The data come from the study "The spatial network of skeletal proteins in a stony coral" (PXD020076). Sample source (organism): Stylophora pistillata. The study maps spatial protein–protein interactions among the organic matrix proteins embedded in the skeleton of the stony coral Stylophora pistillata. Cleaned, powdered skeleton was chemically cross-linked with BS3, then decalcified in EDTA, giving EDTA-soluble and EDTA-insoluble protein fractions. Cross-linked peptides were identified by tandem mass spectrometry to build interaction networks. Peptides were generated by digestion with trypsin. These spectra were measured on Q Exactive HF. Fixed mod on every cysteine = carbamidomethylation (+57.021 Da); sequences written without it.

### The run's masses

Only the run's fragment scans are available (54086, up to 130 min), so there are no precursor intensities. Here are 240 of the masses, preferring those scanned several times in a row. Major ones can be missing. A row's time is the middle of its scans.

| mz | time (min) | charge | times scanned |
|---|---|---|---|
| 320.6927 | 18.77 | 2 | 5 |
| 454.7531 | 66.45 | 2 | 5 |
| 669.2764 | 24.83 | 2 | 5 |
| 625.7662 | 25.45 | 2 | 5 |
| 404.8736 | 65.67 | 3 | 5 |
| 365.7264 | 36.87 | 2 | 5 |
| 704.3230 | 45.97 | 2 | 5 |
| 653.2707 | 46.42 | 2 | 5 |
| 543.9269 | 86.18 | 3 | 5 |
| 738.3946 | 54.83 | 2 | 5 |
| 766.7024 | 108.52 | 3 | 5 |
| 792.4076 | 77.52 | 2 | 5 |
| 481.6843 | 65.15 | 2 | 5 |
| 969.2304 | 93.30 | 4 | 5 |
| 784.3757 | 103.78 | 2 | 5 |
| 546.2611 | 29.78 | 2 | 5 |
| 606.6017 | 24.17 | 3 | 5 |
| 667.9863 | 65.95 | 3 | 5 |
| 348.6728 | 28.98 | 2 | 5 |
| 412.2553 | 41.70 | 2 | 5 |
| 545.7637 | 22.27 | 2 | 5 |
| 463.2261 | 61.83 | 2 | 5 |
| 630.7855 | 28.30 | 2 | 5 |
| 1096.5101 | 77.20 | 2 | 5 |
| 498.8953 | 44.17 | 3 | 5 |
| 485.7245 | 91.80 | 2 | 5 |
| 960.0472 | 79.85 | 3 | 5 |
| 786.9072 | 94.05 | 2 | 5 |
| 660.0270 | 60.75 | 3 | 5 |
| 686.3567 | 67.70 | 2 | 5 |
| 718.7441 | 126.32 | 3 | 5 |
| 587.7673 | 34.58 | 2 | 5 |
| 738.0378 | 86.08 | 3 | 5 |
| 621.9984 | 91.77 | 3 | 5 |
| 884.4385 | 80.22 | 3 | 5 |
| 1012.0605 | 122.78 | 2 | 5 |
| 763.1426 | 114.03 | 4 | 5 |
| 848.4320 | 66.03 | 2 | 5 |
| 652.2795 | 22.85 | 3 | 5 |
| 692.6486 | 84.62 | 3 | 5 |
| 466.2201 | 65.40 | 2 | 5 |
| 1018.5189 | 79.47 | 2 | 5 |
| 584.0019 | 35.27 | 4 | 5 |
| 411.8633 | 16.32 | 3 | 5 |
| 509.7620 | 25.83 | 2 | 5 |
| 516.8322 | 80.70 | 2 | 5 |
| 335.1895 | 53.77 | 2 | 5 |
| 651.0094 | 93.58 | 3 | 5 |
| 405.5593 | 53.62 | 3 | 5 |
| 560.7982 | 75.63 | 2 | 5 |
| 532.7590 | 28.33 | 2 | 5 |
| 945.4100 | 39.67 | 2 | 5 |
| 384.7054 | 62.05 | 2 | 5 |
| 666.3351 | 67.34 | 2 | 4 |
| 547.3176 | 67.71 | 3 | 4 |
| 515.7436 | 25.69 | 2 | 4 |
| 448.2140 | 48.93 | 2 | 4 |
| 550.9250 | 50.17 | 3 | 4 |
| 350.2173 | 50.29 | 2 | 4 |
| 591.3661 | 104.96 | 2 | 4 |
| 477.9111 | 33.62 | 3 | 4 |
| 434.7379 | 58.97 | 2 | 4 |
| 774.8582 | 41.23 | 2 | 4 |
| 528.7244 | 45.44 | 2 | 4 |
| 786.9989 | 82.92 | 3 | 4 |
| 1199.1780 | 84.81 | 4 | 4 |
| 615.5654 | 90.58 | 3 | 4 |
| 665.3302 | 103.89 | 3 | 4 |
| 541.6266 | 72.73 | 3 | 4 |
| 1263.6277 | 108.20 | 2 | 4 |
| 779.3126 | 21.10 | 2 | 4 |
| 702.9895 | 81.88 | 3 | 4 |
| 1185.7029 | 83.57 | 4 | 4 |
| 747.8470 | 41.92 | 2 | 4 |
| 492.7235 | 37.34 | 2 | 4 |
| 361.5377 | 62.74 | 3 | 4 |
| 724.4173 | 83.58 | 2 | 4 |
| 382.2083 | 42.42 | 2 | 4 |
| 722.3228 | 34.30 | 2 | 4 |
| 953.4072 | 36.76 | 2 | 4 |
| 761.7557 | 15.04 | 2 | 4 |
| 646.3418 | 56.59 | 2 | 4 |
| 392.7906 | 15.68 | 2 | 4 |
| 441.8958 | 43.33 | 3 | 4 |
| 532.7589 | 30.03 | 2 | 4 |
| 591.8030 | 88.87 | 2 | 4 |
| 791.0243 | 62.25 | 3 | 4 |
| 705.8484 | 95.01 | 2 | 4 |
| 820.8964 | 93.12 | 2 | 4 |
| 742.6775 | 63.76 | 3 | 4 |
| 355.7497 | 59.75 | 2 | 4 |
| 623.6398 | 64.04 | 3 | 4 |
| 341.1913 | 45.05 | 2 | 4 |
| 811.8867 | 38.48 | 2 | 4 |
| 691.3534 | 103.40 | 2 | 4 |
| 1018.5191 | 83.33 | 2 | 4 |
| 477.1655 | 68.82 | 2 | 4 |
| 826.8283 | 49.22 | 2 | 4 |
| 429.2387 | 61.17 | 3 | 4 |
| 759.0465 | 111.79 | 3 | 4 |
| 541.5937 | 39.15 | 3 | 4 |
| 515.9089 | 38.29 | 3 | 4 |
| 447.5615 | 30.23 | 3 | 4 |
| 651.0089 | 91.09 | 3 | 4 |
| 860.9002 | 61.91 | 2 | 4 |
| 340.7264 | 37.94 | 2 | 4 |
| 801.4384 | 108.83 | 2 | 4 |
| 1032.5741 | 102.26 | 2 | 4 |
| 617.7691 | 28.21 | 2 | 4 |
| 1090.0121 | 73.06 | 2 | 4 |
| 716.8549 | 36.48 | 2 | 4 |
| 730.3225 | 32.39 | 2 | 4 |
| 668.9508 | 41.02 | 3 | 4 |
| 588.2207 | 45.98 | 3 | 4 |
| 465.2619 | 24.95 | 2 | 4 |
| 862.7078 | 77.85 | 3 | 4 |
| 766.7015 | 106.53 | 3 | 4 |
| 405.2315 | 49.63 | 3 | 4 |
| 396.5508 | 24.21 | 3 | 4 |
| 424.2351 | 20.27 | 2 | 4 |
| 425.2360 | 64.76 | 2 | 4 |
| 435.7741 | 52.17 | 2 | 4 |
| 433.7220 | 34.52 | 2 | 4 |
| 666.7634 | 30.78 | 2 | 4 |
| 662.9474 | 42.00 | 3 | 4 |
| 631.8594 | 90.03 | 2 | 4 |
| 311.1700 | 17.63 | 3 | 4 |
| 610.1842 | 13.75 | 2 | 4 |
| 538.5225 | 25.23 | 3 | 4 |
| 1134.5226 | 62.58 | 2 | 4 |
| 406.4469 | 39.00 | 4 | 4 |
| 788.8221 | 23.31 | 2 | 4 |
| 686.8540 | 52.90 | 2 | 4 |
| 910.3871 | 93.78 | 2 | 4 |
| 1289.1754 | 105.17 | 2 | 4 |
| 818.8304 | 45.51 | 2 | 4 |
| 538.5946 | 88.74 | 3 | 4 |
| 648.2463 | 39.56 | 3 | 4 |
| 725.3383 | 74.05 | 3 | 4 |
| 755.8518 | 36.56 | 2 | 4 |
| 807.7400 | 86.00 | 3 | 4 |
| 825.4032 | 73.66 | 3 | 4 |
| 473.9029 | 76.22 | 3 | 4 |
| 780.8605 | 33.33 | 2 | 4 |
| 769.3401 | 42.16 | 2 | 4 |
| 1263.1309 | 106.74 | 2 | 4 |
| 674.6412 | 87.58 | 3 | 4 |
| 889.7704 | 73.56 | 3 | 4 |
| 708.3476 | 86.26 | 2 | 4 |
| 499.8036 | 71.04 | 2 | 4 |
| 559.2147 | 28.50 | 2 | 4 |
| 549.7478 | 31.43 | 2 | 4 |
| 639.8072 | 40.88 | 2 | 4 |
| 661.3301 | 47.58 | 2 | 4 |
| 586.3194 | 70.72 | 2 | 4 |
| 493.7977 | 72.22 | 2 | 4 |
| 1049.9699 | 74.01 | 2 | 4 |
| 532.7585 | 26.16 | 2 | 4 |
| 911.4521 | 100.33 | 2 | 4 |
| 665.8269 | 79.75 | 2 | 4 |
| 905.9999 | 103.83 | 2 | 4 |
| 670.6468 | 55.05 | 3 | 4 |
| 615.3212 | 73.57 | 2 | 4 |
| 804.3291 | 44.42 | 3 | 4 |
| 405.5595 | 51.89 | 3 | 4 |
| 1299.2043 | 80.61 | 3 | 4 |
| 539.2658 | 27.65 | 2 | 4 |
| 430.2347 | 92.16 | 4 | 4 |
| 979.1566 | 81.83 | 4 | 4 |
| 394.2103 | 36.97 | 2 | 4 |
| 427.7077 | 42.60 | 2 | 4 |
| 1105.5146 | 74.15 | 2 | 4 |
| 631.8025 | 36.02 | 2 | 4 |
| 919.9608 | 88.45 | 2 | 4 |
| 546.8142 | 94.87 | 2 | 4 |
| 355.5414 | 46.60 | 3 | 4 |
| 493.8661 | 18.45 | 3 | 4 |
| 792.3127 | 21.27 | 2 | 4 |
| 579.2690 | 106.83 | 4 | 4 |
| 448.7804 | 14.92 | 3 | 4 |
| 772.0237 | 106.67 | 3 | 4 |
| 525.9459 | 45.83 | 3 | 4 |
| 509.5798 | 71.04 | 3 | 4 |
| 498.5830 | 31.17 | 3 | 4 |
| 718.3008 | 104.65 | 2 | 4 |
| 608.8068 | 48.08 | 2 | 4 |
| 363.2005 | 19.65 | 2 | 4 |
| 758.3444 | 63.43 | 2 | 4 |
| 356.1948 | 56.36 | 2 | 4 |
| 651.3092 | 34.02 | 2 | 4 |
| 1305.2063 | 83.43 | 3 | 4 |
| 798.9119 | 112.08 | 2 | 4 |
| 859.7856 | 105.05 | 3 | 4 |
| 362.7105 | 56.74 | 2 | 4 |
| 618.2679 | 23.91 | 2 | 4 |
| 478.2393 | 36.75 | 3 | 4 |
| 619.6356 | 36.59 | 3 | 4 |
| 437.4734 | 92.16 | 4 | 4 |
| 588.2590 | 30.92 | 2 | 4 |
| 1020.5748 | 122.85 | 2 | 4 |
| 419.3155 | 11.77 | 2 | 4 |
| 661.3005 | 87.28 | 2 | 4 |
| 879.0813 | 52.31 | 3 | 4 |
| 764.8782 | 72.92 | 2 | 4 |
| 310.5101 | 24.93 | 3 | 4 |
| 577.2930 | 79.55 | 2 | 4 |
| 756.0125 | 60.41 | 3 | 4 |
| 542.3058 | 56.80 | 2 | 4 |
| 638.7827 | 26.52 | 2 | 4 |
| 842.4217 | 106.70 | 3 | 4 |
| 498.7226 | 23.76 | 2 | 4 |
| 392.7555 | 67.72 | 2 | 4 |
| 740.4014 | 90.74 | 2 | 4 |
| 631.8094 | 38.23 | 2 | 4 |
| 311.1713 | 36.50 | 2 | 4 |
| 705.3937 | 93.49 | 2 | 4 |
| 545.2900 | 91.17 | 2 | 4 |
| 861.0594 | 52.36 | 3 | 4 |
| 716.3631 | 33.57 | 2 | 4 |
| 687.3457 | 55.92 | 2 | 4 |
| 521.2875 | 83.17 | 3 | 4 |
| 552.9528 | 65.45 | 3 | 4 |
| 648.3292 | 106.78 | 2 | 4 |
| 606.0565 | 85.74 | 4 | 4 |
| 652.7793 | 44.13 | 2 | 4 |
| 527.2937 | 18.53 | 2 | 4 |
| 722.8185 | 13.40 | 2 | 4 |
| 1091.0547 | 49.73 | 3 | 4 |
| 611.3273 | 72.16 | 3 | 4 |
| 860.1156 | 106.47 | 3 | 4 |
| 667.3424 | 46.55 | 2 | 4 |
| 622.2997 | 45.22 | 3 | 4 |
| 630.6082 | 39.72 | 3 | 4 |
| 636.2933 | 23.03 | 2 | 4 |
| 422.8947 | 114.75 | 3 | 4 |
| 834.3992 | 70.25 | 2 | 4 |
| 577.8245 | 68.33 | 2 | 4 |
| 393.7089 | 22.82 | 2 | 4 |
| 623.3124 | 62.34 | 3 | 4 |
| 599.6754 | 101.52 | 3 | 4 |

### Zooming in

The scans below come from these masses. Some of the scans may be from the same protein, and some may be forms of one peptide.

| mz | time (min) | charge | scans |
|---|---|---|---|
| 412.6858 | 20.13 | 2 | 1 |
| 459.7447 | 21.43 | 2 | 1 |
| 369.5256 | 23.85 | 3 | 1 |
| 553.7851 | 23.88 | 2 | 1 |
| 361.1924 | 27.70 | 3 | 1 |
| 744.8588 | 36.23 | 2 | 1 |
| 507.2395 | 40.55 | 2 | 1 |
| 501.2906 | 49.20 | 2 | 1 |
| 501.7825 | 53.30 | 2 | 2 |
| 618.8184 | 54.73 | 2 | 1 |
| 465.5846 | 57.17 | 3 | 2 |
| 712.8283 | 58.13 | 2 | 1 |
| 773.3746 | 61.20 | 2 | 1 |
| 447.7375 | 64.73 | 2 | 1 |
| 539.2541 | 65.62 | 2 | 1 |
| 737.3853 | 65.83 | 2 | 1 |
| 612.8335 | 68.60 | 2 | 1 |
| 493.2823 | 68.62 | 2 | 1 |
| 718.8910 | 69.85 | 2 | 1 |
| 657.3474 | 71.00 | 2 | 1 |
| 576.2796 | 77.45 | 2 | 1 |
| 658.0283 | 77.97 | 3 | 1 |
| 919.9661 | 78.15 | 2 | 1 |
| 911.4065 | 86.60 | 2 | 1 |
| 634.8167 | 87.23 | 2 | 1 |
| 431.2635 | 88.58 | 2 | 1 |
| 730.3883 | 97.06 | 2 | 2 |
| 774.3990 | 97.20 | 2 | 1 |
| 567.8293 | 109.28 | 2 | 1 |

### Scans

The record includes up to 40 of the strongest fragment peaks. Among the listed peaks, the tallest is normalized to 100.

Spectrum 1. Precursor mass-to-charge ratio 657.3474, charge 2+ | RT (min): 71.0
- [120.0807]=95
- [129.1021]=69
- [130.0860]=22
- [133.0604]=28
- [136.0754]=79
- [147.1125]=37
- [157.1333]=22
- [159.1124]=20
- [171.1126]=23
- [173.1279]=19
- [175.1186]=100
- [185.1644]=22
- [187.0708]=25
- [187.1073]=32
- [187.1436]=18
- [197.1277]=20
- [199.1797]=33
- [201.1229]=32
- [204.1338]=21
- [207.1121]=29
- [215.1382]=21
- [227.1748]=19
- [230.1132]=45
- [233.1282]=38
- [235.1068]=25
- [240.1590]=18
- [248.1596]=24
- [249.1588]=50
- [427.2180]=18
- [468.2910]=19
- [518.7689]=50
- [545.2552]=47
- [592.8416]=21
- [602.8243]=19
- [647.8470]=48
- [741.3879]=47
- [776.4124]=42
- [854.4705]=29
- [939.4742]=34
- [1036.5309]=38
Labelled peaks: 175.12 [y1 +R], 468.29 [y4 +PVP], 741.39 [y7 +SGE], 854.47 [y8 +L], 187.11 [b2 +SV], 159.11 [a2]
Candidate peptides:
#1 SVLCLSGEPVPR: 80%
#2 LYPYGSLVGDTK as its M+1 isotope: 15%
The evidence is split between these peptides.
Protein: A disintegrin and metalloproteinase with thrombospondin motifs 9 (ADAMTS9, A0A2B4S2H9), if the peptide is right

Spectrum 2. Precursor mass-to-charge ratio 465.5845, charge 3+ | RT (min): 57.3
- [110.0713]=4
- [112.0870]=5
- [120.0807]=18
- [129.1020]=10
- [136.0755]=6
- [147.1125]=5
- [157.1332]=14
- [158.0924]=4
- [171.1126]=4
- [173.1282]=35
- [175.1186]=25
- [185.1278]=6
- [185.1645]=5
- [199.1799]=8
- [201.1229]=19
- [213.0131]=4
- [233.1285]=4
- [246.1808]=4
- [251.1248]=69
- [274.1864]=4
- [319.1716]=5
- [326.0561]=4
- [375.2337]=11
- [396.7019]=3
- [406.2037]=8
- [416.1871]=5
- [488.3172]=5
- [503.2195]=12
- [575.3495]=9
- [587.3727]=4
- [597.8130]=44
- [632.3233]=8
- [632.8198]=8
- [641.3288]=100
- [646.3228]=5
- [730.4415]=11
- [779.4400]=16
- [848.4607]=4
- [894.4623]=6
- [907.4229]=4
Labelled peaks: 175.12 [y1 +R], 274.19 [y2 +V], 375.23 [y3 +T], 488.32 [y4 +I], 575.35 [y5 +S], 779.44 [y7 +GF], 894.46 [y8 +N(deam)], 597.81 [y11²⁺ +GSR], 641.33 [y12²⁺ +S], 201.12 [b2 +LS], 907.42 [b9], 158.09 [y1-NH3], 632.32 [y12-H2O²⁺], 632.82 [y12-NH3²⁺], 173.13 [a2], 416.19 [internal GSRN(deam)], 112.09 [Imm-R-NH3], 120.08 [Imm-F]
Candidate peptides:
#1 LSGSRN(deam)GFSITVR: 98%
Protein: CUB and sushi domain-containing protein 3 (Csmd3, A0A2B4RTT9)

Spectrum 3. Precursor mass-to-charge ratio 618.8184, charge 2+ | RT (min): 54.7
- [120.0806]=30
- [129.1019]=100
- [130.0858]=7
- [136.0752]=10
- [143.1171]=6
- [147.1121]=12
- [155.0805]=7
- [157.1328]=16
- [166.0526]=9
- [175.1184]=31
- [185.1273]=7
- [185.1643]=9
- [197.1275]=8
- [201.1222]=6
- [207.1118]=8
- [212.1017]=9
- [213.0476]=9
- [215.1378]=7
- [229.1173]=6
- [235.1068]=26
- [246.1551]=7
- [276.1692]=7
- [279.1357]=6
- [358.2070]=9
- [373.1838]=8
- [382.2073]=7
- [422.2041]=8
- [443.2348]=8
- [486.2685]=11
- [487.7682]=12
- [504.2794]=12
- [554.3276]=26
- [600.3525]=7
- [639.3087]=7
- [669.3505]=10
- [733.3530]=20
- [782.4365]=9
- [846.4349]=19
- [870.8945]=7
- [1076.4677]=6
Labelled peaks: 147.11 [y1 +K], 422.20 [y3 +M(ox)Q], 733.35 [y6 +DPV], 846.43 [y7 +L], 487.77 [y8²⁺ +K], 504.28 [b4], 129.10 [y1-H2O], 130.09 [y1-NH3], 358.21 [y3-CH4SO], 554.33 [y5-CH4SO], 669.35 [y6-CH4SO], 782.44 [y7-CH4SO], 373.18 [b3-H2O], 486.27 [b4-H2O], 235.11 [a2], 120.08 [Imm-F]
Candidate peptides:
#1 DFKLDPVM(ox)QK: 99%
Protein: Golgi apparatus protein 1 (GLG1, A0A2B4RWU0)

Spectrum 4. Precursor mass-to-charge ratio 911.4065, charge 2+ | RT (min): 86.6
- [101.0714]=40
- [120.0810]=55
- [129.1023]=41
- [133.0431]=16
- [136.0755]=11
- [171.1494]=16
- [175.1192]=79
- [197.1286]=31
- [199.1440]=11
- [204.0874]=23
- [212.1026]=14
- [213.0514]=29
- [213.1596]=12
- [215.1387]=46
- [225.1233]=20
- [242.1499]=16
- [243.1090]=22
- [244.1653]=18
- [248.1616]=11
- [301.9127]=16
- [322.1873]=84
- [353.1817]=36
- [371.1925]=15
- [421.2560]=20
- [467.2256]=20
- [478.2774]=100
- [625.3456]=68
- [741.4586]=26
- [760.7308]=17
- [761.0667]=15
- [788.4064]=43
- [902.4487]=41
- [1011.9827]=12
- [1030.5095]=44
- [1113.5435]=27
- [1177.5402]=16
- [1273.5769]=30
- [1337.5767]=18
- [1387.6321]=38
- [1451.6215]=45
Labelled peaks: no ion series assigned
Candidate peptides: unknown

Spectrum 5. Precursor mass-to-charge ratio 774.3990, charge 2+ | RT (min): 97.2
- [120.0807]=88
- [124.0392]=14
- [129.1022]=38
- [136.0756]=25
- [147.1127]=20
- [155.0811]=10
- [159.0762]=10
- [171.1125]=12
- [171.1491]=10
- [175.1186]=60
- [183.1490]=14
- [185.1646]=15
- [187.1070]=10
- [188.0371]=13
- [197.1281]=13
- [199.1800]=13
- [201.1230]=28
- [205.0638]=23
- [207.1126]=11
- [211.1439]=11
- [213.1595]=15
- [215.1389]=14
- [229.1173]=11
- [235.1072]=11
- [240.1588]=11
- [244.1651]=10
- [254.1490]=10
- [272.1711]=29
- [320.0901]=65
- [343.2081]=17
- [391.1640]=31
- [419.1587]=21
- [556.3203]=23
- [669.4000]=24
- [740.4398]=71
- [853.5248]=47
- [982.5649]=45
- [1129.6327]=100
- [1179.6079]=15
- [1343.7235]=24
Labelled peaks: 175.12 [y1 +R], 272.17 [y2 +P], 343.21 [y3 +A], 556.32 [y5 +NV], 669.40 [y6 +I], 740.44 [y7 +A], 853.52 [y8 +I], 982.56 [y9 +E], 1129.63 [y10 +F], 1343.72 [y12 +DV], 205.06 [b2 +GM(ox)], 320.09 [b3 +D], 419.16 [b4 +V], 391.16 [a4], 171.11 [internal VA], 120.08 [Imm-F]
Candidate peptides:
#1 GM(ox)DVFEIAINVAPR: 99%
Protein: Inter-alpha-trypsin inhibitor heavy chain H4 (ITIH4, A0A2B4SDJ3)

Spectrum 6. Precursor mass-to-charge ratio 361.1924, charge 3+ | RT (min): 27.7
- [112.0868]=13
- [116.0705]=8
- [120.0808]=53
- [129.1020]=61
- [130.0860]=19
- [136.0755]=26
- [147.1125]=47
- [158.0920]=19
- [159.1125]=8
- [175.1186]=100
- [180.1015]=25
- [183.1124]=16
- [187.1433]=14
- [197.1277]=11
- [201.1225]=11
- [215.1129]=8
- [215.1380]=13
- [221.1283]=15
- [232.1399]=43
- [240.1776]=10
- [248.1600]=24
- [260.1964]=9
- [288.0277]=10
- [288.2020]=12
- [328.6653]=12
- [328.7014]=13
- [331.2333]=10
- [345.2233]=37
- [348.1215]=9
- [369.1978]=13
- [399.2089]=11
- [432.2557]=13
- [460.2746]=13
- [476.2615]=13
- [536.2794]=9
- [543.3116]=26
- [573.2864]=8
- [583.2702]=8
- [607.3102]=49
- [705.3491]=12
Labelled peaks: 175.12 [y1 +R], 232.14 [y2 +G], 345.22 [y3 +I], 705.35 [y7], 158.09 [y1-NH3], 215.11 [y2-NH3], 221.13 [a2], 112.09 [Imm-R-NH3], 120.08 [Imm-F]
Candidate peptides:
#1 TFKGDSTIGR: 75%
Protein: Metalloproteinase inhibitor 3 (TIMP3, A0A2B4SFW5), if the peptide is right

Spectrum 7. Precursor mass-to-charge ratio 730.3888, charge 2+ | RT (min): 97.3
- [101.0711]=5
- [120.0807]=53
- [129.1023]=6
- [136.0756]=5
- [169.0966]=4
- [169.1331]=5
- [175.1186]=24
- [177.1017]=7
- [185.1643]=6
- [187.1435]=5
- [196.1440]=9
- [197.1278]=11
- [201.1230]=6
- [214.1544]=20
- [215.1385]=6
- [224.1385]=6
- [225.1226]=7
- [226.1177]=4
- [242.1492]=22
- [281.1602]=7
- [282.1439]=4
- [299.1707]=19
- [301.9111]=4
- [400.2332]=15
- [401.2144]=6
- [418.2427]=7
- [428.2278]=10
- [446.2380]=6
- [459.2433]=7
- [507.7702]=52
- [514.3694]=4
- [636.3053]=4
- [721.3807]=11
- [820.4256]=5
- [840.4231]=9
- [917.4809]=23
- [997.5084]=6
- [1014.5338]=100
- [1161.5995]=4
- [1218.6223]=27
Labelled peaks: 175.12 [y1 +R], 636.31 [y5], 820.43 [y7 +AI], 917.48 [y8 +P], 459.24 [y8²⁺], 1014.53 [y9 +P], 507.77 [y9²⁺], 1161.60 [y10 +F], 1218.62 [y11 +G], 242.15 [b2 +QL], 299.17 [b3 +G], 446.24 [b4 +F], 997.51 [y9-NH3], 224.14 [b2-H2O], 225.12 [b2-NH3], 281.16 [b3-H2O], 282.14 [b3-NH3], 428.23 [b4-H2O], 101.07 [a1], 214.15 [a2], 418.24 [a4], 721.38 [precursor-H2O²⁺], 169.10 [internal PA], 120.08 [Imm-F]
Candidate peptides:
#1 QLGFPPAIQAFDR: 99%
Protein: Deleted in malignant brain tumors 1 protein (Dmbt1, A0A2B4RL55)

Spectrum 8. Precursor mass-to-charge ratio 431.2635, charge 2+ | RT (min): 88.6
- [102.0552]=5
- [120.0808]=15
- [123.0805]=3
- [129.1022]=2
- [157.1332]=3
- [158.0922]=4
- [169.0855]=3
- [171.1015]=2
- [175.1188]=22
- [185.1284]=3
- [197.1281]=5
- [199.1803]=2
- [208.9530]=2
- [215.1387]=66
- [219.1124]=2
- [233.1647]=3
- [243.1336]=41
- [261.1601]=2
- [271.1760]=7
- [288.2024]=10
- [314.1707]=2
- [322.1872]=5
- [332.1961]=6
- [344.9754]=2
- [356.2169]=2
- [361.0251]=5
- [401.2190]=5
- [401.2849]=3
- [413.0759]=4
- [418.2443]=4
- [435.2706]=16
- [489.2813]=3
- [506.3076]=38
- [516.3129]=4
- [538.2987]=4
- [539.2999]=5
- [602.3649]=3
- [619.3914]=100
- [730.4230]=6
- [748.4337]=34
Labelled peaks: 175.12 [y1 +R], 288.20 [y2 +I], 435.27 [y3 +F], 506.31 [y4 +A], 619.39 [y5 +L], 748.43 [y6 +E], 243.13 [b2 +LE], 356.22 [b3 +L], 158.09 [y1-NH3], 271.18 [y2-NH3], 418.24 [y3-NH3], 489.28 [y4-NH3], 602.36 [y5-NH3], 730.42 [y6-H2O], 215.14 [a2], 157.13 [internal LA-CO], 185.13 [internal LA], 219.11 [internal AF], 233.16 [internal FI-CO], 261.16 [internal FI], 314.17 [internal ELA], 332.20 [internal LAF], 102.06 [Imm-E], 120.08 [Imm-F]
Candidate peptides:
#1 LELAFIR: 99%
Protein: Deleted in malignant brain tumors 1 protein (Dmbt1, A0A2B4RL55)

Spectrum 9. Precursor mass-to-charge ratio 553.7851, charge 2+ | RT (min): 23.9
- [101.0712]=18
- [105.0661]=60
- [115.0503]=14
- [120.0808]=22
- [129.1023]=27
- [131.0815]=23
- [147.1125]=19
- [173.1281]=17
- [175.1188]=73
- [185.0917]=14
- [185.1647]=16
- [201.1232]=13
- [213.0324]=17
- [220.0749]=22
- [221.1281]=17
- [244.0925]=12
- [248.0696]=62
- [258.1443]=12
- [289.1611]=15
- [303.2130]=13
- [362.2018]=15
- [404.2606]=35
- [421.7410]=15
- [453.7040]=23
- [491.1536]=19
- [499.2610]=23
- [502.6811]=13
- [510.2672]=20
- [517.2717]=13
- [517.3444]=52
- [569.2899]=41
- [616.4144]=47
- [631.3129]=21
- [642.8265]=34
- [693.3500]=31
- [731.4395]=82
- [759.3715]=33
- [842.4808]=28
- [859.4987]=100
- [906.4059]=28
Labelled peaks: 175.12 [y1 +R], 303.21 [y2 +K], 404.26 [y3 +T], 517.34 [y4 +I], 616.41 [y5 +V], 731.44 [y6 +D], 859.50 [y7 +Q], 510.27 [y8²⁺ +C], 248.07 [b2 +SC], 491.15 [b4 +QD], 421.74 [y7-NH3²⁺], 220.07 [a2], 244.09 [internal QD], 101.07 [Imm-Q]
Candidate peptides:
#1 SCQDVITKR: 99%
Protein: Golgi apparatus protein 1 (GLG1, A0A2B4RWU0)

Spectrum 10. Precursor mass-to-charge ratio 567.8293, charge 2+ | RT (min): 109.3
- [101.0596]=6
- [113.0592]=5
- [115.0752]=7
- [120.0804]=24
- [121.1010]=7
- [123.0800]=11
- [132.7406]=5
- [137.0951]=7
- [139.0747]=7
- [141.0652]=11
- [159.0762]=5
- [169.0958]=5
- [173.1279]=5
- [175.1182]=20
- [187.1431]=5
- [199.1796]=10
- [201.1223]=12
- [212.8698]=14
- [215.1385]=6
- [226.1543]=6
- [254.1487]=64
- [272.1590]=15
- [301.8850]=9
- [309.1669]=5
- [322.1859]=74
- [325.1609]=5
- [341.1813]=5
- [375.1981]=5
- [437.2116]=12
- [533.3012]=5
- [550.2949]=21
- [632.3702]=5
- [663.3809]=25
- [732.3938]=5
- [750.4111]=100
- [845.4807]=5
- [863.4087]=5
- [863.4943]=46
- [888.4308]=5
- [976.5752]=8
Labelled peaks: 175.12 [y1 +R], 322.19 [y2 +F], 437.21 [y3 +D], 550.29 [y4 +L], 663.38 [y5 +L], 750.41 [y6 +S], 863.49 [y7 +L], 976.58 [y8 +L], 159.08 [b2 +GT], 272.16 [b3 +L], 732.39 [y6-H2O], 845.48 [y7-H2O], 141.07 [b2-H2O], 254.15 [b3-H2O], 173.13 [internal LS-CO], 187.14 [internal TL-CO], 201.12 [internal LS], 215.14 [internal TL], 120.08 [Imm-F]
Candidate peptides:
#1 GTLLSLLDFR: 99%
Protein: Thrombospondin-3 (THBS3, A0A2B4ST53)

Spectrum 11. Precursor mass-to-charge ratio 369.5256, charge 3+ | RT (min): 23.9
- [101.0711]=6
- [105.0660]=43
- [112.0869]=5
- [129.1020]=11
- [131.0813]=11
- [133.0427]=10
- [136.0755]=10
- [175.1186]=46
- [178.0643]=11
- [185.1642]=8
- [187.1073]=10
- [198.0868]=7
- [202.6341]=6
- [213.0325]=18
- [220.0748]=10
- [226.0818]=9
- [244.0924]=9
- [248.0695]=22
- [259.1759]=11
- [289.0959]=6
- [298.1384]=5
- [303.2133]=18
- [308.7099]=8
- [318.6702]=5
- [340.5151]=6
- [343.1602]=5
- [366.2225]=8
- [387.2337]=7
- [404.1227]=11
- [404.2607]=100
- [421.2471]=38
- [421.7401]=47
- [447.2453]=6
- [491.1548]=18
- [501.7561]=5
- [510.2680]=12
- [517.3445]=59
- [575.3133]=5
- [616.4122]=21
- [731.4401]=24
The same neutral mass as scan 9, in a different charge state and at about the same time. The peaks in common include that scan's b4, y1, y2, y3, y4, y5, y6 and y8²⁺.
Labelled peaks: 175.12 [y1 +R], 303.21 [y2 +K], 404.26 [y3 +T], 202.63 [y3²⁺], 517.34 [y4 +I], 259.18 [y4²⁺], 616.41 [y5 +V], 308.71 [y5²⁺], 731.44 [y6 +D], 366.22 [y6²⁺], 510.27 [y8²⁺ +CQ], 340.52 [y8³⁺], 248.07 [b2 +SC], 491.15 [b4 +QD], 387.23 [y3-NH3], 421.25 [y7-H2O²⁺], 421.74 [y7-NH3²⁺], 501.76 [y8-NH3²⁺], 220.07 [a2], 244.09 [internal QD], 289.10 [internal CQ], 343.16 [internal QDV], 404.12 [internal CQD], 101.07 [Imm-Q], 112.09 [Imm-R-NH3], 133.04 [Imm-C(cam)]
Candidate peptides:
#1 SCQDVITKR: 99%
Protein: Golgi apparatus protein 1 (GLG1, A0A2B4RWU0)

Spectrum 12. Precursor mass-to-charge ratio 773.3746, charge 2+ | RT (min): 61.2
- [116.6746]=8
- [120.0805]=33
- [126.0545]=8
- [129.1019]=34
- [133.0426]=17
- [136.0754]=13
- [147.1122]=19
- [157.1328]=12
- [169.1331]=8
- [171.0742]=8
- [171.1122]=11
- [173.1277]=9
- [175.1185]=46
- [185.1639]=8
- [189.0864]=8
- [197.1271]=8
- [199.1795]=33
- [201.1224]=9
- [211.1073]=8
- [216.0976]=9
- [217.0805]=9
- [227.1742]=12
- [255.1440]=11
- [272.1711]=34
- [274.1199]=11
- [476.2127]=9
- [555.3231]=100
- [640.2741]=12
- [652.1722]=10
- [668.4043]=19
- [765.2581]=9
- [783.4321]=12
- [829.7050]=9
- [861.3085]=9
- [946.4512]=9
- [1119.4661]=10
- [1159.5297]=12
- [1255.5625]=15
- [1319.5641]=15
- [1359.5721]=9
Labelled peaks: 175.12 [y1 +R], 272.17 [y2 +P], 555.32 [y5 +PSV], 668.40 [y6 +I], 783.43 [y7 +D], 1159.53 [y10 +DNM(ox)], 1319.56 [y11 +C], 227.17 [b2 +II], 255.14 [y2-NH3], 1255.56 [y11-CH4SO], 861.31 [b7-NH3], 199.18 [a2], 169.13 [internal VP-CO], 197.13 [internal VP], 274.12 [internal IC], 133.04 [Imm-C(cam)]
Candidate peptides:
#1 IICDNM(ox)DIPSVPR: 95%
Protein: Peroxidasin-like (PXDN, A0A2B4RWE6)

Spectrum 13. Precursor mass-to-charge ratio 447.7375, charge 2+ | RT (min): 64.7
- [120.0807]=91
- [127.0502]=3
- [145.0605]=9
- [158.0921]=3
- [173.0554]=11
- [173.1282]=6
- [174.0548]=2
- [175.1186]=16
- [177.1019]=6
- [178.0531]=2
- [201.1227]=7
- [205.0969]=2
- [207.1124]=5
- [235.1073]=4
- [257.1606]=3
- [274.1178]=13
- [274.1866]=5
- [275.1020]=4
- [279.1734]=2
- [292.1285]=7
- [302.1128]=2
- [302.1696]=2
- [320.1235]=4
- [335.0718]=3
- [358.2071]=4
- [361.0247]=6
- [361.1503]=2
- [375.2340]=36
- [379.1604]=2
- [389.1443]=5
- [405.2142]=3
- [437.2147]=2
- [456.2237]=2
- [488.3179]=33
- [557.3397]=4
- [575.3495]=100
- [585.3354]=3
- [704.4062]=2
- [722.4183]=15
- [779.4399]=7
Relative to scan 2, the neutral mass is about 500.27 Da lighter. Shared peaks include scan 2's y1, y2, y3, y4, y5 and y7.
Labelled peaks: 175.12 [y1 +R], 274.19 [y2 +V], 375.23 [y3 +T], 488.32 [y4 +I], 575.35 [y5 +S], 722.42 [y6 +F], 779.44 [y7 +G], 173.06 [b2 +N(deam)G], 320.12 [b3 +F], 158.09 [y1-NH3], 257.16 [y2-NH3], 358.21 [y3-NH3], 557.34 [y5-H2O], 279.17 [y5-H2O²⁺], 704.41 [y6-H2O], 302.11 [b3-H2O], 389.14 [b4-H2O], 145.06 [a2], 292.13 [a3], 173.13 [internal SI-CO], 177.10 [internal GF-CO], 201.12 [internal SI], 205.10 [internal GF], 207.11 [internal FS-CO], 235.11 [internal FS], 302.17 [internal SIT], 405.21 [internal GFSI], 120.08 [Imm-F]
Candidate peptides:
#1 N(deam)GFSITVR: 99%
Protein: CUB and sushi domain-containing protein 3 (Csmd3, A0A2B4RTT9)

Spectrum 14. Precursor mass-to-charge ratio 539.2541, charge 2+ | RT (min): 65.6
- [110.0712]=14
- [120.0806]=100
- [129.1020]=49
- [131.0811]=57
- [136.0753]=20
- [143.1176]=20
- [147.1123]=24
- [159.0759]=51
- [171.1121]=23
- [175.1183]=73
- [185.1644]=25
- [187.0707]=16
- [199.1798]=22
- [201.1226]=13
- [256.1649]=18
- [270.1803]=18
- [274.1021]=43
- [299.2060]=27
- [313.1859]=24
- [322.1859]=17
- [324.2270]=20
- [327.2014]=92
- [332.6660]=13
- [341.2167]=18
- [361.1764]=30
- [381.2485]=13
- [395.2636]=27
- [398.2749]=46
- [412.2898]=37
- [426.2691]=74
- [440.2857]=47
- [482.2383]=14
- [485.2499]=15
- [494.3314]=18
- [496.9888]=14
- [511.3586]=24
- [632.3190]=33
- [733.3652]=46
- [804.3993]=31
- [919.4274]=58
Labelled peaks: 175.12 [y1 +R], 322.19 [y2 +F], 485.25 [y3 +Y], 632.32 [y4 +F], 733.37 [y5 +T], 804.40 [y6 +A], 919.43 [y7 +D], 159.08 [b2 +SA], 274.10 [b3 +D], 131.08 [a2], 187.07 [internal AD], 120.08 [Imm-F], 136.08 [Imm-Y]
Candidate peptides:
#1 SADATFYFR: 99%
Protein: Apolipophorin (2, A0A2B4SDY5)

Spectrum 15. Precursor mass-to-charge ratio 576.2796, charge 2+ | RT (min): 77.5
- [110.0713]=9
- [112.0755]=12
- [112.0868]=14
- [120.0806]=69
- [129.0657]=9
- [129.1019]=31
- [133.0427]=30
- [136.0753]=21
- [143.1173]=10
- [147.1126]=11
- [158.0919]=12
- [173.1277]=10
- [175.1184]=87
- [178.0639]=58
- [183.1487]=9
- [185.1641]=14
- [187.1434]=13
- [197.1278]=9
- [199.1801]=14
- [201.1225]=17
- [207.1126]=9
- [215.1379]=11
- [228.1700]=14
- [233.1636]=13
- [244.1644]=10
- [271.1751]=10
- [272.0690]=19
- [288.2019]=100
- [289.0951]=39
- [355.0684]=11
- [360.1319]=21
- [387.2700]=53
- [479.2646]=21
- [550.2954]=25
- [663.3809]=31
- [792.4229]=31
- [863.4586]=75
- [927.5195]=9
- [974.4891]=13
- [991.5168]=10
Labelled peaks: 175.12 [y1 +R], 288.20 [y2 +L], 550.30 [y4 +FD], 663.38 [y5 +L], 792.42 [y6 +E], 863.46 [y7 +A], 991.52 [y8 +Q], 289.10 [b2 +CQ], 360.13 [b3 +A], 158.09 [y1-NH3], 271.18 [y2-NH3], 974.49 [y8-NH3], 272.07 [b2-NH3], 133.04 [a1], 112.09 [Imm-R-NH3], 120.08 [Imm-F]
Candidate peptides:
#1 CQAELFDLR: 99%
Protein: Golgi apparatus protein 1 (GLG1, A0A2B4RWU0)

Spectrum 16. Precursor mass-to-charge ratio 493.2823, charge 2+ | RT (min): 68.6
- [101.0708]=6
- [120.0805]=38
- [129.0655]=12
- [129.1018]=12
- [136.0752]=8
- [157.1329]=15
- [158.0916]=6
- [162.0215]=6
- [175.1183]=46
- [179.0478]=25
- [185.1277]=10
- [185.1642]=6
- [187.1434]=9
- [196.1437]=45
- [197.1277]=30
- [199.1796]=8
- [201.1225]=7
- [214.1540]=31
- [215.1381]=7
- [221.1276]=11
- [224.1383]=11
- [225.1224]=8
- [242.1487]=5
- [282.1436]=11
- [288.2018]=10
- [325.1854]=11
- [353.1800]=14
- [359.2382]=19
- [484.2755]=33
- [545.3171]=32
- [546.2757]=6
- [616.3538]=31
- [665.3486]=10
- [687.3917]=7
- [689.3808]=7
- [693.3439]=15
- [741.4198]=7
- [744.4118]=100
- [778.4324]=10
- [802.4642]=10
Labelled peaks: 175.12 [y1 +R], 288.20 [y2 +I], 359.24 [y3 +A], 545.32 [y4 +W], 616.35 [y5 +A], 687.39 [y6 +A], 744.41 [y7 +G], 242.15 [b2 +QI], 158.09 [y1-NH3], 224.14 [b2-H2O], 225.12 [b2-NH3], 282.14 [b3-NH3], 353.18 [b4-NH3], 101.07 [a1], 214.15 [a2], 484.28 [precursor-H2O²⁺], 129.07 [internal GA], 157.13 [internal AI-CO], 185.13 [internal AI]
Candidate peptides:
#1 QIGAAWAIR: 99%
Protein: Golgi-associated plant pathogenesis-related protein 1 (Glipr2, A0A2B4S9F4)

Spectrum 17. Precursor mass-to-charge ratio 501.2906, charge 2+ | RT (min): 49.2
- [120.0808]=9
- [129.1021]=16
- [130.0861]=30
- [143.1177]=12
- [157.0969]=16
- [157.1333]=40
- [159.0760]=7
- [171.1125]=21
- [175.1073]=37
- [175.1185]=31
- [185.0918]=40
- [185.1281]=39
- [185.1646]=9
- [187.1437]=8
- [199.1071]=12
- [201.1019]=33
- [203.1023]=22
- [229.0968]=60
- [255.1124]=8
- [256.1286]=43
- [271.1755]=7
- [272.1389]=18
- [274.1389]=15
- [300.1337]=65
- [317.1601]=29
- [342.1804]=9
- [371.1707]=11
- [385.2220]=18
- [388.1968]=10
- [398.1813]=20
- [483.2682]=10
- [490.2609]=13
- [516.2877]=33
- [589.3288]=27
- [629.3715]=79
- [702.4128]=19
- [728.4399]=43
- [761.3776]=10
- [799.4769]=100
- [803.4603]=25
Labelled peaks: 175.12 [y1 +R], 516.29 [y4 +NNL], 629.37 [y5 +L], 728.44 [y6 +V], 799.48 [y7 +A], 203.10 [b2 +TT], 274.14 [b3 +A], 271.18 [y2-NH3], 385.22 [y3-NH3], 185.09 [b2-H2O], 256.13 [b3-H2O], 175.11 [a2], 143.12 [internal AV-CO], 171.11 [internal AV]
Candidate peptides:
#1 TTAVLNNLR: 99%
Protein: Tyrosinase (melC2, A0A2B4RPF7)

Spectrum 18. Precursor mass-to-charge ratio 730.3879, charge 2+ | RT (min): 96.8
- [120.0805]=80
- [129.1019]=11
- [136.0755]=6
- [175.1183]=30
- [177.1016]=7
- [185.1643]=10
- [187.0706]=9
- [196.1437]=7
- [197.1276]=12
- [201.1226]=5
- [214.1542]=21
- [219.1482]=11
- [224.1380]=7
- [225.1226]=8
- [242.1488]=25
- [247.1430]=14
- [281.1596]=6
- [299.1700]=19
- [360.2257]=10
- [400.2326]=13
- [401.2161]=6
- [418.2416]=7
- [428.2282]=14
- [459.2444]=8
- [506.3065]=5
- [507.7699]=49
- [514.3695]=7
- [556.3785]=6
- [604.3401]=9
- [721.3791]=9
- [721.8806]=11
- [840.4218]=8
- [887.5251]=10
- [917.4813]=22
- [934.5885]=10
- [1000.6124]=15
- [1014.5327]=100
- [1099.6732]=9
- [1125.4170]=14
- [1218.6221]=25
The same precursor as scan 7 and at about the same time. Recurring here: that scan's b2, b3, y1, y8, y8²⁺, y9, y9²⁺ and y11.
Labelled peaks: 175.12 [y1 +R], 917.48 [y8], 459.24 [y8²⁺], 1014.53 [y9 +P], 507.77 [y9²⁺], 1218.62 [y11 +GF], 242.15 [b2 +QL], 299.17 [b3 +G], 224.14 [b2-H2O], 225.12 [b2-NH3], 281.16 [b3-H2O], 428.23 [b4-H2O], 214.15 [a2], 721.38 [precursor-H2O²⁺], 120.08 [Imm-F], 721.88 [precursor-H2O²⁺ isotope]
Candidate peptides:
#1 QLGFPPAIQAFDR: 90%
Protein: Deleted in malignant brain tumors 1 protein (Dmbt1, A0A2B4RL55)

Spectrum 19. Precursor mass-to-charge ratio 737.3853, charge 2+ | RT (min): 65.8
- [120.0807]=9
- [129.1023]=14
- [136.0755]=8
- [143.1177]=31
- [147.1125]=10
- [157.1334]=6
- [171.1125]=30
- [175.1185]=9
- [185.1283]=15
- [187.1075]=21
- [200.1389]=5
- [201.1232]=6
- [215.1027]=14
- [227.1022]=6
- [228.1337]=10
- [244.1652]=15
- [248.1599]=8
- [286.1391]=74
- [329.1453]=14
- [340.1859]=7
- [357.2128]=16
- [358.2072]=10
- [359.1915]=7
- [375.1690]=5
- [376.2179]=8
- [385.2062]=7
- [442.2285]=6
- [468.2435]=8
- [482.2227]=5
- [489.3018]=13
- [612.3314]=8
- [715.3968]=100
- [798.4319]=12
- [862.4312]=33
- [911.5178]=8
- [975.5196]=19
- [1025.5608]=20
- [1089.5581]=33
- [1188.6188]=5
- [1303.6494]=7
Labelled peaks: 147.11 [y1 +K], 248.16 [y2 +T], 376.22 [y3 +Q], 489.30 [y4 +I], 715.40 [y6 +PE], 862.43 [y7 +M(ox)], 975.52 [y8 +L], 1089.56 [y9 +N], 1188.62 [y10 +V], 1303.65 [y11 +D], 171.11 [b2 +AV], 286.14 [b3 +D], 385.21 [b4 +V], 612.33 [b6 +NL], 129.10 [y1-H2O], 358.21 [y3-H2O], 359.19 [y3-NH3], 798.43 [y7-CH4SO], 911.52 [y8-CH4SO], 1025.56 [y9-CH4SO], 482.22 [b5-NH3], 143.12 [a2], 357.21 [a4], 187.11 [internal VD-CO], 200.14 [internal NL-CO], 215.10 [internal VD], 227.10 [internal PE], 228.13 [internal NL], 329.15 [internal DVN], 340.19 [internal PEI], 375.17 [internal NLM(ox)], 442.23 [internal DVNL], 468.24 [internal PEIQ]
Candidate peptides:
#1 AVDVNLM(ox)PEIQTK: 99%
Protein: Golgi apparatus protein 1 (GLG1, A0A2B4RWU0)

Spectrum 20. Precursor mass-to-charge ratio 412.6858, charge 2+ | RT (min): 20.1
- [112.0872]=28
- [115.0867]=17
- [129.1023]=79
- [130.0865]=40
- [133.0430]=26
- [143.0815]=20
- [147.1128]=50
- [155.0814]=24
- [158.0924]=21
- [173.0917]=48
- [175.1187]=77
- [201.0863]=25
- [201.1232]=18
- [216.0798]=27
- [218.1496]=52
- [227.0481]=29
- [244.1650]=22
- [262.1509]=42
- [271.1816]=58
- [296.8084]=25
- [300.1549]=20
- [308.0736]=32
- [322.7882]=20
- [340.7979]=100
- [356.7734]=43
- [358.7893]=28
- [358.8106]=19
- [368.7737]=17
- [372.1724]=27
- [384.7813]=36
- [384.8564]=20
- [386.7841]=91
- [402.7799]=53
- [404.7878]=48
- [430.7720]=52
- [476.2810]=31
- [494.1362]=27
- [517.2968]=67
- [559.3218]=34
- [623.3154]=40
Labelled peaks: 147.11 [y1 +K], 218.15 [y2 +A], 517.30 [y5 +ADI], 308.07 [b2 +CM(ox)], 494.14 [b4 +AD], 129.10 [y1-H2O], 130.09 [y1-NH3], 201.12 [y2-NH3], 133.04 [a1], 300.15 [internal ADI]
Candidate peptides:
#1 CM(ox)ADIAK: 98%
Protein: Golgi apparatus protein 1 (GLG1, A0A2B4RWU0)

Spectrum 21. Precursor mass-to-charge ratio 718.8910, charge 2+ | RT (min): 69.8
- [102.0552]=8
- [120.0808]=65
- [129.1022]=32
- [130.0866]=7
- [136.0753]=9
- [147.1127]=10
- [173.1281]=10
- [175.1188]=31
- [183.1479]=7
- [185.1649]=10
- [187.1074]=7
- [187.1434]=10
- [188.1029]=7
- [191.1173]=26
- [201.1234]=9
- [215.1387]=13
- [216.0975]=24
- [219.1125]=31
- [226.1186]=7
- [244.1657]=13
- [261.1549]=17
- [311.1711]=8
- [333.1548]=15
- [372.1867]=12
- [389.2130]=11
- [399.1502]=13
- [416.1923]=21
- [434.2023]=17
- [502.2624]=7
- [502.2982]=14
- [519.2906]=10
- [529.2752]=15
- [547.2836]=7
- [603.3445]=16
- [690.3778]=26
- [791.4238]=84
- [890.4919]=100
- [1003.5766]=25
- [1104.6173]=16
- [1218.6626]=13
Labelled peaks: 147.11 [y1 +K], 261.15 [y2 +N], 389.21 [y3 +Q], 502.30 [y4 +L], 603.34 [y5 +T], 690.38 [y6 +S], 791.42 [y7 +T], 890.49 [y8 +V], 1003.58 [y9 +L], 1104.62 [y10 +T], 1218.66 [y11 +N], 219.11 [b2 +FA], 333.15 [b3 +N], 434.20 [b4 +T], 547.28 [b5 +L], 129.10 [y1-H2O], 130.09 [y1-NH3], 372.19 [y3-NH3], 416.19 [b4-H2O], 529.28 [b5-H2O], 191.12 [a2], 519.29 [a5], 173.13 [internal VT-CO], 187.14 [internal TL-CO], 188.10 [internal NT-CO], 201.12 [internal VT], 215.14 [internal TL], 216.10 [internal NT], 120.08 [Imm-F]
Candidate peptides:
#1 FANTLVTSTLQNK: 99%
Protein: Inter-alpha-trypsin inhibitor heavy chain H4 (ITIH4, A0A2B4SDJ3)

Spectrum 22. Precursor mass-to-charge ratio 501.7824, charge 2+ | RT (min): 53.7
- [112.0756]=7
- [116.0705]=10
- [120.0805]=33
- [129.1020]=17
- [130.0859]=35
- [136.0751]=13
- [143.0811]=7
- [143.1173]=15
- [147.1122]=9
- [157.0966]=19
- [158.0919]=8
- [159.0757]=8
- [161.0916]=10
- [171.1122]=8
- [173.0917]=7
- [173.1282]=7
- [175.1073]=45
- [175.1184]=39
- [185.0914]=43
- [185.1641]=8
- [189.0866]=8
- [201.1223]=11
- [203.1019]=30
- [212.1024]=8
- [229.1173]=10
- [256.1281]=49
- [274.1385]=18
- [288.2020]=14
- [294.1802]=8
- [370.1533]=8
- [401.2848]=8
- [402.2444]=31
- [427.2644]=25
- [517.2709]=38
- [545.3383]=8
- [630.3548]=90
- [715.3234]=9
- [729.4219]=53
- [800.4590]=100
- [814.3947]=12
Relative to scan 17, the neutral mass is about 0.98 Da heavier. Shared peaks include scan 17's b2, b3 and y1. Moved by the same mass: scan 17's y4 to 517.27, y5 to 630.35, y6 to 729.42, y7 to 800.46.
Labelled peaks: 175.12 [y1 +R], 288.20 [y2 +L], 402.24 [y3 +N], 517.27 [y4 +N(deam)], 630.35 [y5 +L], 729.42 [y6 +V], 800.46 [y7 +A], 203.10 [b2 +TT], 274.14 [b3 +A], 158.09 [y1-NH3], 185.09 [b2-H2O], 256.13 [b3-H2O], 175.11 [a2], 143.12 [internal AV-CO], 171.11 [internal AV], 173.09 [internal TA], 201.12 [internal LN(deam)-CO], 229.12 [internal LN(deam)]
Candidate peptides:
#1 TTAVLN(deam)NLR: 95%
Protein: Tyrosinase (melC2, A0A2B4RPF7)

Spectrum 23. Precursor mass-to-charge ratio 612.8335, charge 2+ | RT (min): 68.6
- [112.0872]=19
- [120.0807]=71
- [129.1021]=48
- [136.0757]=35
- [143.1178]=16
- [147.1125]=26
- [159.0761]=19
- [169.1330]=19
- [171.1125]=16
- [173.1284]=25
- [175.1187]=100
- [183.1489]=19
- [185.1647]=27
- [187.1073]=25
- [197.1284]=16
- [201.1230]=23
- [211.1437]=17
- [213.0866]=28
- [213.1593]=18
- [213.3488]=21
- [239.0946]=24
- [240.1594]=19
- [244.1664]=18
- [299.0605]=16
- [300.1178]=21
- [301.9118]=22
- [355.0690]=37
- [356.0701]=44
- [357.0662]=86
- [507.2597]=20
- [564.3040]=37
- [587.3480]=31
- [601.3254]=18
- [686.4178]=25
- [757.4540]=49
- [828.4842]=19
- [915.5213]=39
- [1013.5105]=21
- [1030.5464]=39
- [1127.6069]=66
Labelled peaks: 175.12 [y1 +R], 587.35 [y5], 686.42 [y6 +V], 757.45 [y7 +A], 828.48 [y8 +A], 915.52 [y9 +S], 1030.55 [y10 +D], 1127.61 [y11 +P], 564.30 [y11²⁺], 1013.51 [y10-NH3], 507.26 [y10-NH3²⁺], 300.12 [internal PDS], 112.09 [Imm-R-NH3]
Candidate peptides:
#1 PPDSAAVAEVLR: 99%
Protein: Tyrosinase (melC2, A0A2B4RPF7)

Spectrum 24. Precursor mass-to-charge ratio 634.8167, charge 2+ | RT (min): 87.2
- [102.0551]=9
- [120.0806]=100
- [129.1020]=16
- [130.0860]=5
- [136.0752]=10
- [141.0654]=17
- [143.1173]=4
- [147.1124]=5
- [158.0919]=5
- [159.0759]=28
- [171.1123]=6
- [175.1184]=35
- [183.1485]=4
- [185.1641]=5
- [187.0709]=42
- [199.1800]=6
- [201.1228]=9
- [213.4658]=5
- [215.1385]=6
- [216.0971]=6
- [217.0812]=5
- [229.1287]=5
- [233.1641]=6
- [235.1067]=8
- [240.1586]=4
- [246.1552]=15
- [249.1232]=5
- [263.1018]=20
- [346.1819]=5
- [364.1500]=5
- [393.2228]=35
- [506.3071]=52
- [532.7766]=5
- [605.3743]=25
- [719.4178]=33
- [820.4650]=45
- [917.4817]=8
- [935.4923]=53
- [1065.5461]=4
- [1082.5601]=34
Labelled peaks: 175.12 [y1 +R], 246.16 [y2 +A], 393.22 [y3 +F], 506.31 [y4 +L], 605.37 [y5 +V], 719.42 [y6 +N], 820.47 [y7 +T], 935.49 [y8 +D], 1082.56 [y9 +F], 187.07 [b2 +GE], 158.09 [y1-NH3], 229.13 [y2-NH3], 917.48 [y8-H2O], 532.78 [y9-H2O²⁺], 159.08 [a2], 216.10 [internal TN], 217.08 [internal DT], 235.11 [internal FD-CO], 263.10 [internal FD], 364.15 [internal FDT], 102.06 [Imm-E], 120.08 [Imm-F]
Candidate peptides:
#1 GEFDTNVLFAR: 75%

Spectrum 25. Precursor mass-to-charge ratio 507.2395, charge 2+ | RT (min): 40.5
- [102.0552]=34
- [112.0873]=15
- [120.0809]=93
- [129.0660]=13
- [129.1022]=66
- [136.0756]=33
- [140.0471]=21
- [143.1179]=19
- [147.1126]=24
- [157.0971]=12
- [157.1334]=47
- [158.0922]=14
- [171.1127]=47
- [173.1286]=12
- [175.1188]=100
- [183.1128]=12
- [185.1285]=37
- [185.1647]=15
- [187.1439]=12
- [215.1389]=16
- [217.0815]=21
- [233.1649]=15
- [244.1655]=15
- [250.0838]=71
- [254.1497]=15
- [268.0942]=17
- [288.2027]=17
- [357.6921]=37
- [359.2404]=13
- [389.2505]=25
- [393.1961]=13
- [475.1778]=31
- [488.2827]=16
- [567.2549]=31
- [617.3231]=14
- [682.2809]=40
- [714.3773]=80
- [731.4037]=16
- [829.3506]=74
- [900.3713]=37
Labelled peaks: 175.12 [y1 +R], 567.25 [y4 +QTM(diox)], 682.28 [y5 +D], 829.35 [y6 +F], 185.13 [b2 +IA], 158.09 [y1-NH3], 157.13 [a2], 112.09 [Imm-R-NH3], 120.08 [Imm-F]
Candidate peptides:
#1 IAFDQTM(diox)R: 85%
Protein: Apolipophorin (2, A0A2B4SDY5)

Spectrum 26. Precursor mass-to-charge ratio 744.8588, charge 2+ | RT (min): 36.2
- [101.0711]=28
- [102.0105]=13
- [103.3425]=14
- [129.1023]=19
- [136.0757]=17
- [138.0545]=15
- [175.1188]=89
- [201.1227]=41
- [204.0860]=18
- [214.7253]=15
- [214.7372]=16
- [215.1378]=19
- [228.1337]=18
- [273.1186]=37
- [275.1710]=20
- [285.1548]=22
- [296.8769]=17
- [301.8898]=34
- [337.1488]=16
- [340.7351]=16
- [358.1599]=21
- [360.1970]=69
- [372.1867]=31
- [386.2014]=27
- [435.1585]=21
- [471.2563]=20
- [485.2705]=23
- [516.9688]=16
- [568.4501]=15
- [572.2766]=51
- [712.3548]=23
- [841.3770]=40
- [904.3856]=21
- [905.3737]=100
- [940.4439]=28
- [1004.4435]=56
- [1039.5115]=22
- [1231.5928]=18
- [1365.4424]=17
Labelled peaks: 175.12 [y1 +R], 360.20 [y3 +AN], 572.28 [y5 +PN(deam)], 905.37 [y8 +GEM(ox)], 1004.44 [y9 +V], 201.12 [b2 +IS], 386.20 [b4 +GQ], 485.27 [b5 +V], 841.38 [y8-CH4SO], 940.44 [y9-CH4SO], 1039.51 [y10-CH4SO], 228.13 [internal QV], 273.12 [internal SGQ], 285.15 [internal GQV], 372.19 [internal SGQV], 101.07 [Imm-Q]
Candidate peptides:
#1 ISGQVVGEM(ox)PN(deam)ANR: 80%
#2 ISGQVVGEM(ox)PNAN(deam)R: 20%
The fragments leave the site open.
Protein: Apolipophorin (2, A0A2B4SDY5)

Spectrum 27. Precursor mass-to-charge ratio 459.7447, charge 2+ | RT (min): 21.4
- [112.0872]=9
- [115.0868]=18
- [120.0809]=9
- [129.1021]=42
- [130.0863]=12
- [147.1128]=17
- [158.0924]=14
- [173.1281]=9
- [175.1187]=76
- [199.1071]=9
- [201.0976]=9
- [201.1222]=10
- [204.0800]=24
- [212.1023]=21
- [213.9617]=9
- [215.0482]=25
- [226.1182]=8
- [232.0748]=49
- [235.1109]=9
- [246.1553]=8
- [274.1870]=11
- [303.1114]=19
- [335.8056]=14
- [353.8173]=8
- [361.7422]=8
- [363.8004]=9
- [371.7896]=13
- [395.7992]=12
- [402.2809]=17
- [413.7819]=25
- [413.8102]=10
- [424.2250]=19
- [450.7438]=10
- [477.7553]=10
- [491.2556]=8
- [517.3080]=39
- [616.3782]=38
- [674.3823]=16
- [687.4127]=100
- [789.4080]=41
Labelled peaks: 175.12 [y1 +R], 402.28 [y3 +VK], 517.31 [y4 +D], 616.38 [y5 +V], 687.41 [y6 +A], 424.23 [y7²⁺ +C], 232.07 [b2 +AC], 303.11 [b3 +A], 158.09 [y1-NH3], 204.08 [a2], 112.09 [Imm-R-NH3]
Candidate peptides:
#1 ACAVDVKR: 99%
Protein: Golgi apparatus protein 1 (GLG1, A0A2B4RWU0)

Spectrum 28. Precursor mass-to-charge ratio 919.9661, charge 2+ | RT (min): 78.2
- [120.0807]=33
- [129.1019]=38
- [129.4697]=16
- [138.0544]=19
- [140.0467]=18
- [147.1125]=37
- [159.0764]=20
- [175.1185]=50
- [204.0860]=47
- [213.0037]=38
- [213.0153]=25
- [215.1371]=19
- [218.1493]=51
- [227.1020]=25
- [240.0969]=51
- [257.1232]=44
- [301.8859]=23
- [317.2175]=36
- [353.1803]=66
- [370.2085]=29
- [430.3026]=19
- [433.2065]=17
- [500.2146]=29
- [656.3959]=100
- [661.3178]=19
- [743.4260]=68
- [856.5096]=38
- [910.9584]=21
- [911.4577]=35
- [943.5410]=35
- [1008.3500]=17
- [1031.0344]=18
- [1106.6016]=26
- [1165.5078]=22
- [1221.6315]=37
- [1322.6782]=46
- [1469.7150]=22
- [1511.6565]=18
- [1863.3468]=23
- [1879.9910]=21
Labelled peaks: 147.11 [y1 +K], 218.15 [y2 +A], 317.22 [y3 +V], 430.30 [y4 +I], 656.40 [y6 +PE], 743.43 [y7 +S], 856.51 [y8 +L], 943.54 [y9 +S], 1106.60 [y10 +Y], 1221.63 [y11 +D], 1322.68 [y12 +T], 1469.72 [y13 +M(ox)], 257.12 [b2 +QQ], 370.21 [b3 +L], 129.10 [y1-H2O], 240.10 [b2-NH3], 353.18 [b3-NH3], 500.21 [b4-NH3], 1165.51 [b10-H2O], 910.96 [precursor-H2O²⁺], 227.10 [internal PE], 911.46 [precursor-H2O²⁺ isotope]
Candidate peptides:
#1 QQLM(ox)TDYSLSPEIVAK: 99%
Protein: Golgi apparatus protein 1 (GLG1, A0A2B4RWU0)

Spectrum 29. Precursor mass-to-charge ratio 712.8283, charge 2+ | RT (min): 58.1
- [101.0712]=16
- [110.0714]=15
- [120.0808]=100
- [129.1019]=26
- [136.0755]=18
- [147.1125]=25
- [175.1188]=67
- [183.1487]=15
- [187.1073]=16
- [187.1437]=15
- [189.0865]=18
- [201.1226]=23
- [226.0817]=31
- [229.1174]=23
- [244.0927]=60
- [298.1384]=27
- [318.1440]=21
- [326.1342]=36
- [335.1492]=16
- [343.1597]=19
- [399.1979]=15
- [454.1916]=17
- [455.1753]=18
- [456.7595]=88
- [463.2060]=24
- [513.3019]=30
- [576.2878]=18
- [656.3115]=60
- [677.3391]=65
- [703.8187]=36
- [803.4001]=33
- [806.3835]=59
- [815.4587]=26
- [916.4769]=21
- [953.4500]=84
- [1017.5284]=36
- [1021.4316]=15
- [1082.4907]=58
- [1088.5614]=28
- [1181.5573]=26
Labelled peaks: 175.12 [y1 +R], 335.15 [y2 +C], 463.21 [y3 +Q], 576.29 [y4 +L], 677.34 [y5 +T], 806.38 [y6 +E], 953.45 [y7 +F], 1082.49 [y8 +E], 1181.56 [y9 +V], 244.09 [b2 +QD], 343.16 [b3 +V], 226.08 [b2-H2O], 326.13 [b3-NH3], 454.19 [b4-H2O], 455.18 [b4-NH3], 101.07 [a1], 703.82 [precursor-H2O²⁺], 201.12 [internal VE-CO], 229.12 [internal VE], 120.08 [Imm-F]
Candidate peptides:
#1 QDVEFETLQCR: 99%
Protein: Titin (TTN, A0A2B4R9W1)

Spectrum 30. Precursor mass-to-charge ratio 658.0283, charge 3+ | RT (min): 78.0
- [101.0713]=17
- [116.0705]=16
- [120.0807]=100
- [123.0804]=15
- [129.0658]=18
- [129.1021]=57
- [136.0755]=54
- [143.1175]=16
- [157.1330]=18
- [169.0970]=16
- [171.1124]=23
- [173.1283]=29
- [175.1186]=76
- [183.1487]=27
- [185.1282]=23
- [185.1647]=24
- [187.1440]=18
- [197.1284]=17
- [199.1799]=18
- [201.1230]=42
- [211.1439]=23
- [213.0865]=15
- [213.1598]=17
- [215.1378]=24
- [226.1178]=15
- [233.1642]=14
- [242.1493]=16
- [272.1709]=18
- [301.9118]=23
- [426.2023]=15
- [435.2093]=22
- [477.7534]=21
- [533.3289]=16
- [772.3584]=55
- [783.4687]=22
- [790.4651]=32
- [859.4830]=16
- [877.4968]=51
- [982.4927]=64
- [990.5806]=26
Labelled peaks: no ion series assigned
Candidate peptides: unidentified

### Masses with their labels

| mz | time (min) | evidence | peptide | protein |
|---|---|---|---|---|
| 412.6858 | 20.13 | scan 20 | CM(ox)ADIAK | GLG1 |
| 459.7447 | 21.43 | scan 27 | ACAVDVKR | GLG1 |
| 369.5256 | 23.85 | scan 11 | SCQDVITKR | GLG1 |
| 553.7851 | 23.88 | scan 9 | SCQDVITKR | GLG1 |
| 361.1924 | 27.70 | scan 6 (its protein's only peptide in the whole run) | TFKGDSTIGR (uncertain) | TIMP3, if the peptide is right (rests on one peptide) |
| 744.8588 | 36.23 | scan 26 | ISGQVVGEM(ox)PN(deam)ANR (site uncertain) | Apolipophorin (A0A2B4SDY5) |
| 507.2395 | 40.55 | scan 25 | IAFDQTM(diox)R | Apolipophorin (A0A2B4SDY5) |
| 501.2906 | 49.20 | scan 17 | TTAVLNNLR | melC2 |
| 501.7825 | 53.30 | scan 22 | TTAVLN(deam)NLR | melC2 |
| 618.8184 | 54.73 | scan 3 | DFKLDPVM(ox)QK | GLG1 |
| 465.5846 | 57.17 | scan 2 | LSGSRN(deam)GFSITVR | Csmd3 |
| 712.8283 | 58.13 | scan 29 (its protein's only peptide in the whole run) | QDVEFETLQCR | TTN (rests on one peptide) |
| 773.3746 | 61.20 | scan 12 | IICDNM(ox)DIPSVPR | PXDN |
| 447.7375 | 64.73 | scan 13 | N(deam)GFSITVR | Csmd3 |
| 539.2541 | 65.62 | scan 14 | SADATFYFR | Apolipophorin (A0A2B4SDY5) |
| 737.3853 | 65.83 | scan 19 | AVDVNLM(ox)PEIQTK | GLG1 |
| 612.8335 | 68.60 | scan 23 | PPDSAAVAEVLR | melC2 |
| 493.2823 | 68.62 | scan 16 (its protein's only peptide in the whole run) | QIGAAWAIR | Glipr2 (rests on one peptide) |
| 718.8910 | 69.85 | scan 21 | FANTLVTSTLQNK | ITIH4 |
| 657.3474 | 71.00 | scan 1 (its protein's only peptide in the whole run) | SVLCLSGEPVPR (uncertain) | ADAMTS9, if the peptide is right (rests on one peptide) |
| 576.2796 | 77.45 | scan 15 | CQAELFDLR | GLG1 |
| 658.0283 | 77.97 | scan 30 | unassigned | - |
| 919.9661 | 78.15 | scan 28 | QQLM(ox)TDYSLSPEIVAK | GLG1 |
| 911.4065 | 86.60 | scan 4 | unassigned | - |
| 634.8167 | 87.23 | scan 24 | GEFDTNVLFAR (uncertain) | - |
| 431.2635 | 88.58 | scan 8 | LELAFIR | Dmbt1 |
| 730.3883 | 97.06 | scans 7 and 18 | QLGFPPAIQAFDR | Dmbt1 |
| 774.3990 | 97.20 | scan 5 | GM(ox)DVFEIAINVAPR | ITIH4 |
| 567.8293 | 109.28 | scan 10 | GTLLSLLDFR | THBS3 |

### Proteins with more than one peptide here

- Scans 2 and 13: 2 peptides of CUB and sushi domain-containing protein 3 (Csmd3, A0A2B4RTT9). These scans cover residues 293-305 of its 594 residues.
- Scans 3, 9, 11, 15, 19, 20, 27 and 28: 7 peptides of Golgi apparatus protein 1 (GLG1, A0A2B4RWU0). These scans cover residues 561-585, 705-714, 772-784, 970-976, 1060-1068 and 1200-1207 of its 1309 residues.
- Scans 5 and 21: 2 peptides of Inter-alpha-trypsin inhibitor heavy chain H4 (ITIH4, A0A2B4SDJ3). These scans cover residues 79-91 and 160-173 of its 696 residues.
- Scans 7, 8 and 18: 2 peptides of Deleted in malignant brain tumors 1 protein (Dmbt1, A0A2B4RL55). These scans cover residues 233-239 and 465-477 of its 529 residues.
- Scans 14, 25 and 26: 3 peptides of Apolipophorin (2, A0A2B4SDY5). These scans cover residues 2172-2180, 2616-2629 and 5261-5268 of its 5522 residues.
- Scans 17, 22 and 23: 2 peptides of Tyrosinase (melC2, A0A2B4RPF7). These scans cover residues 296-307 and 388-396 of its 477 residues.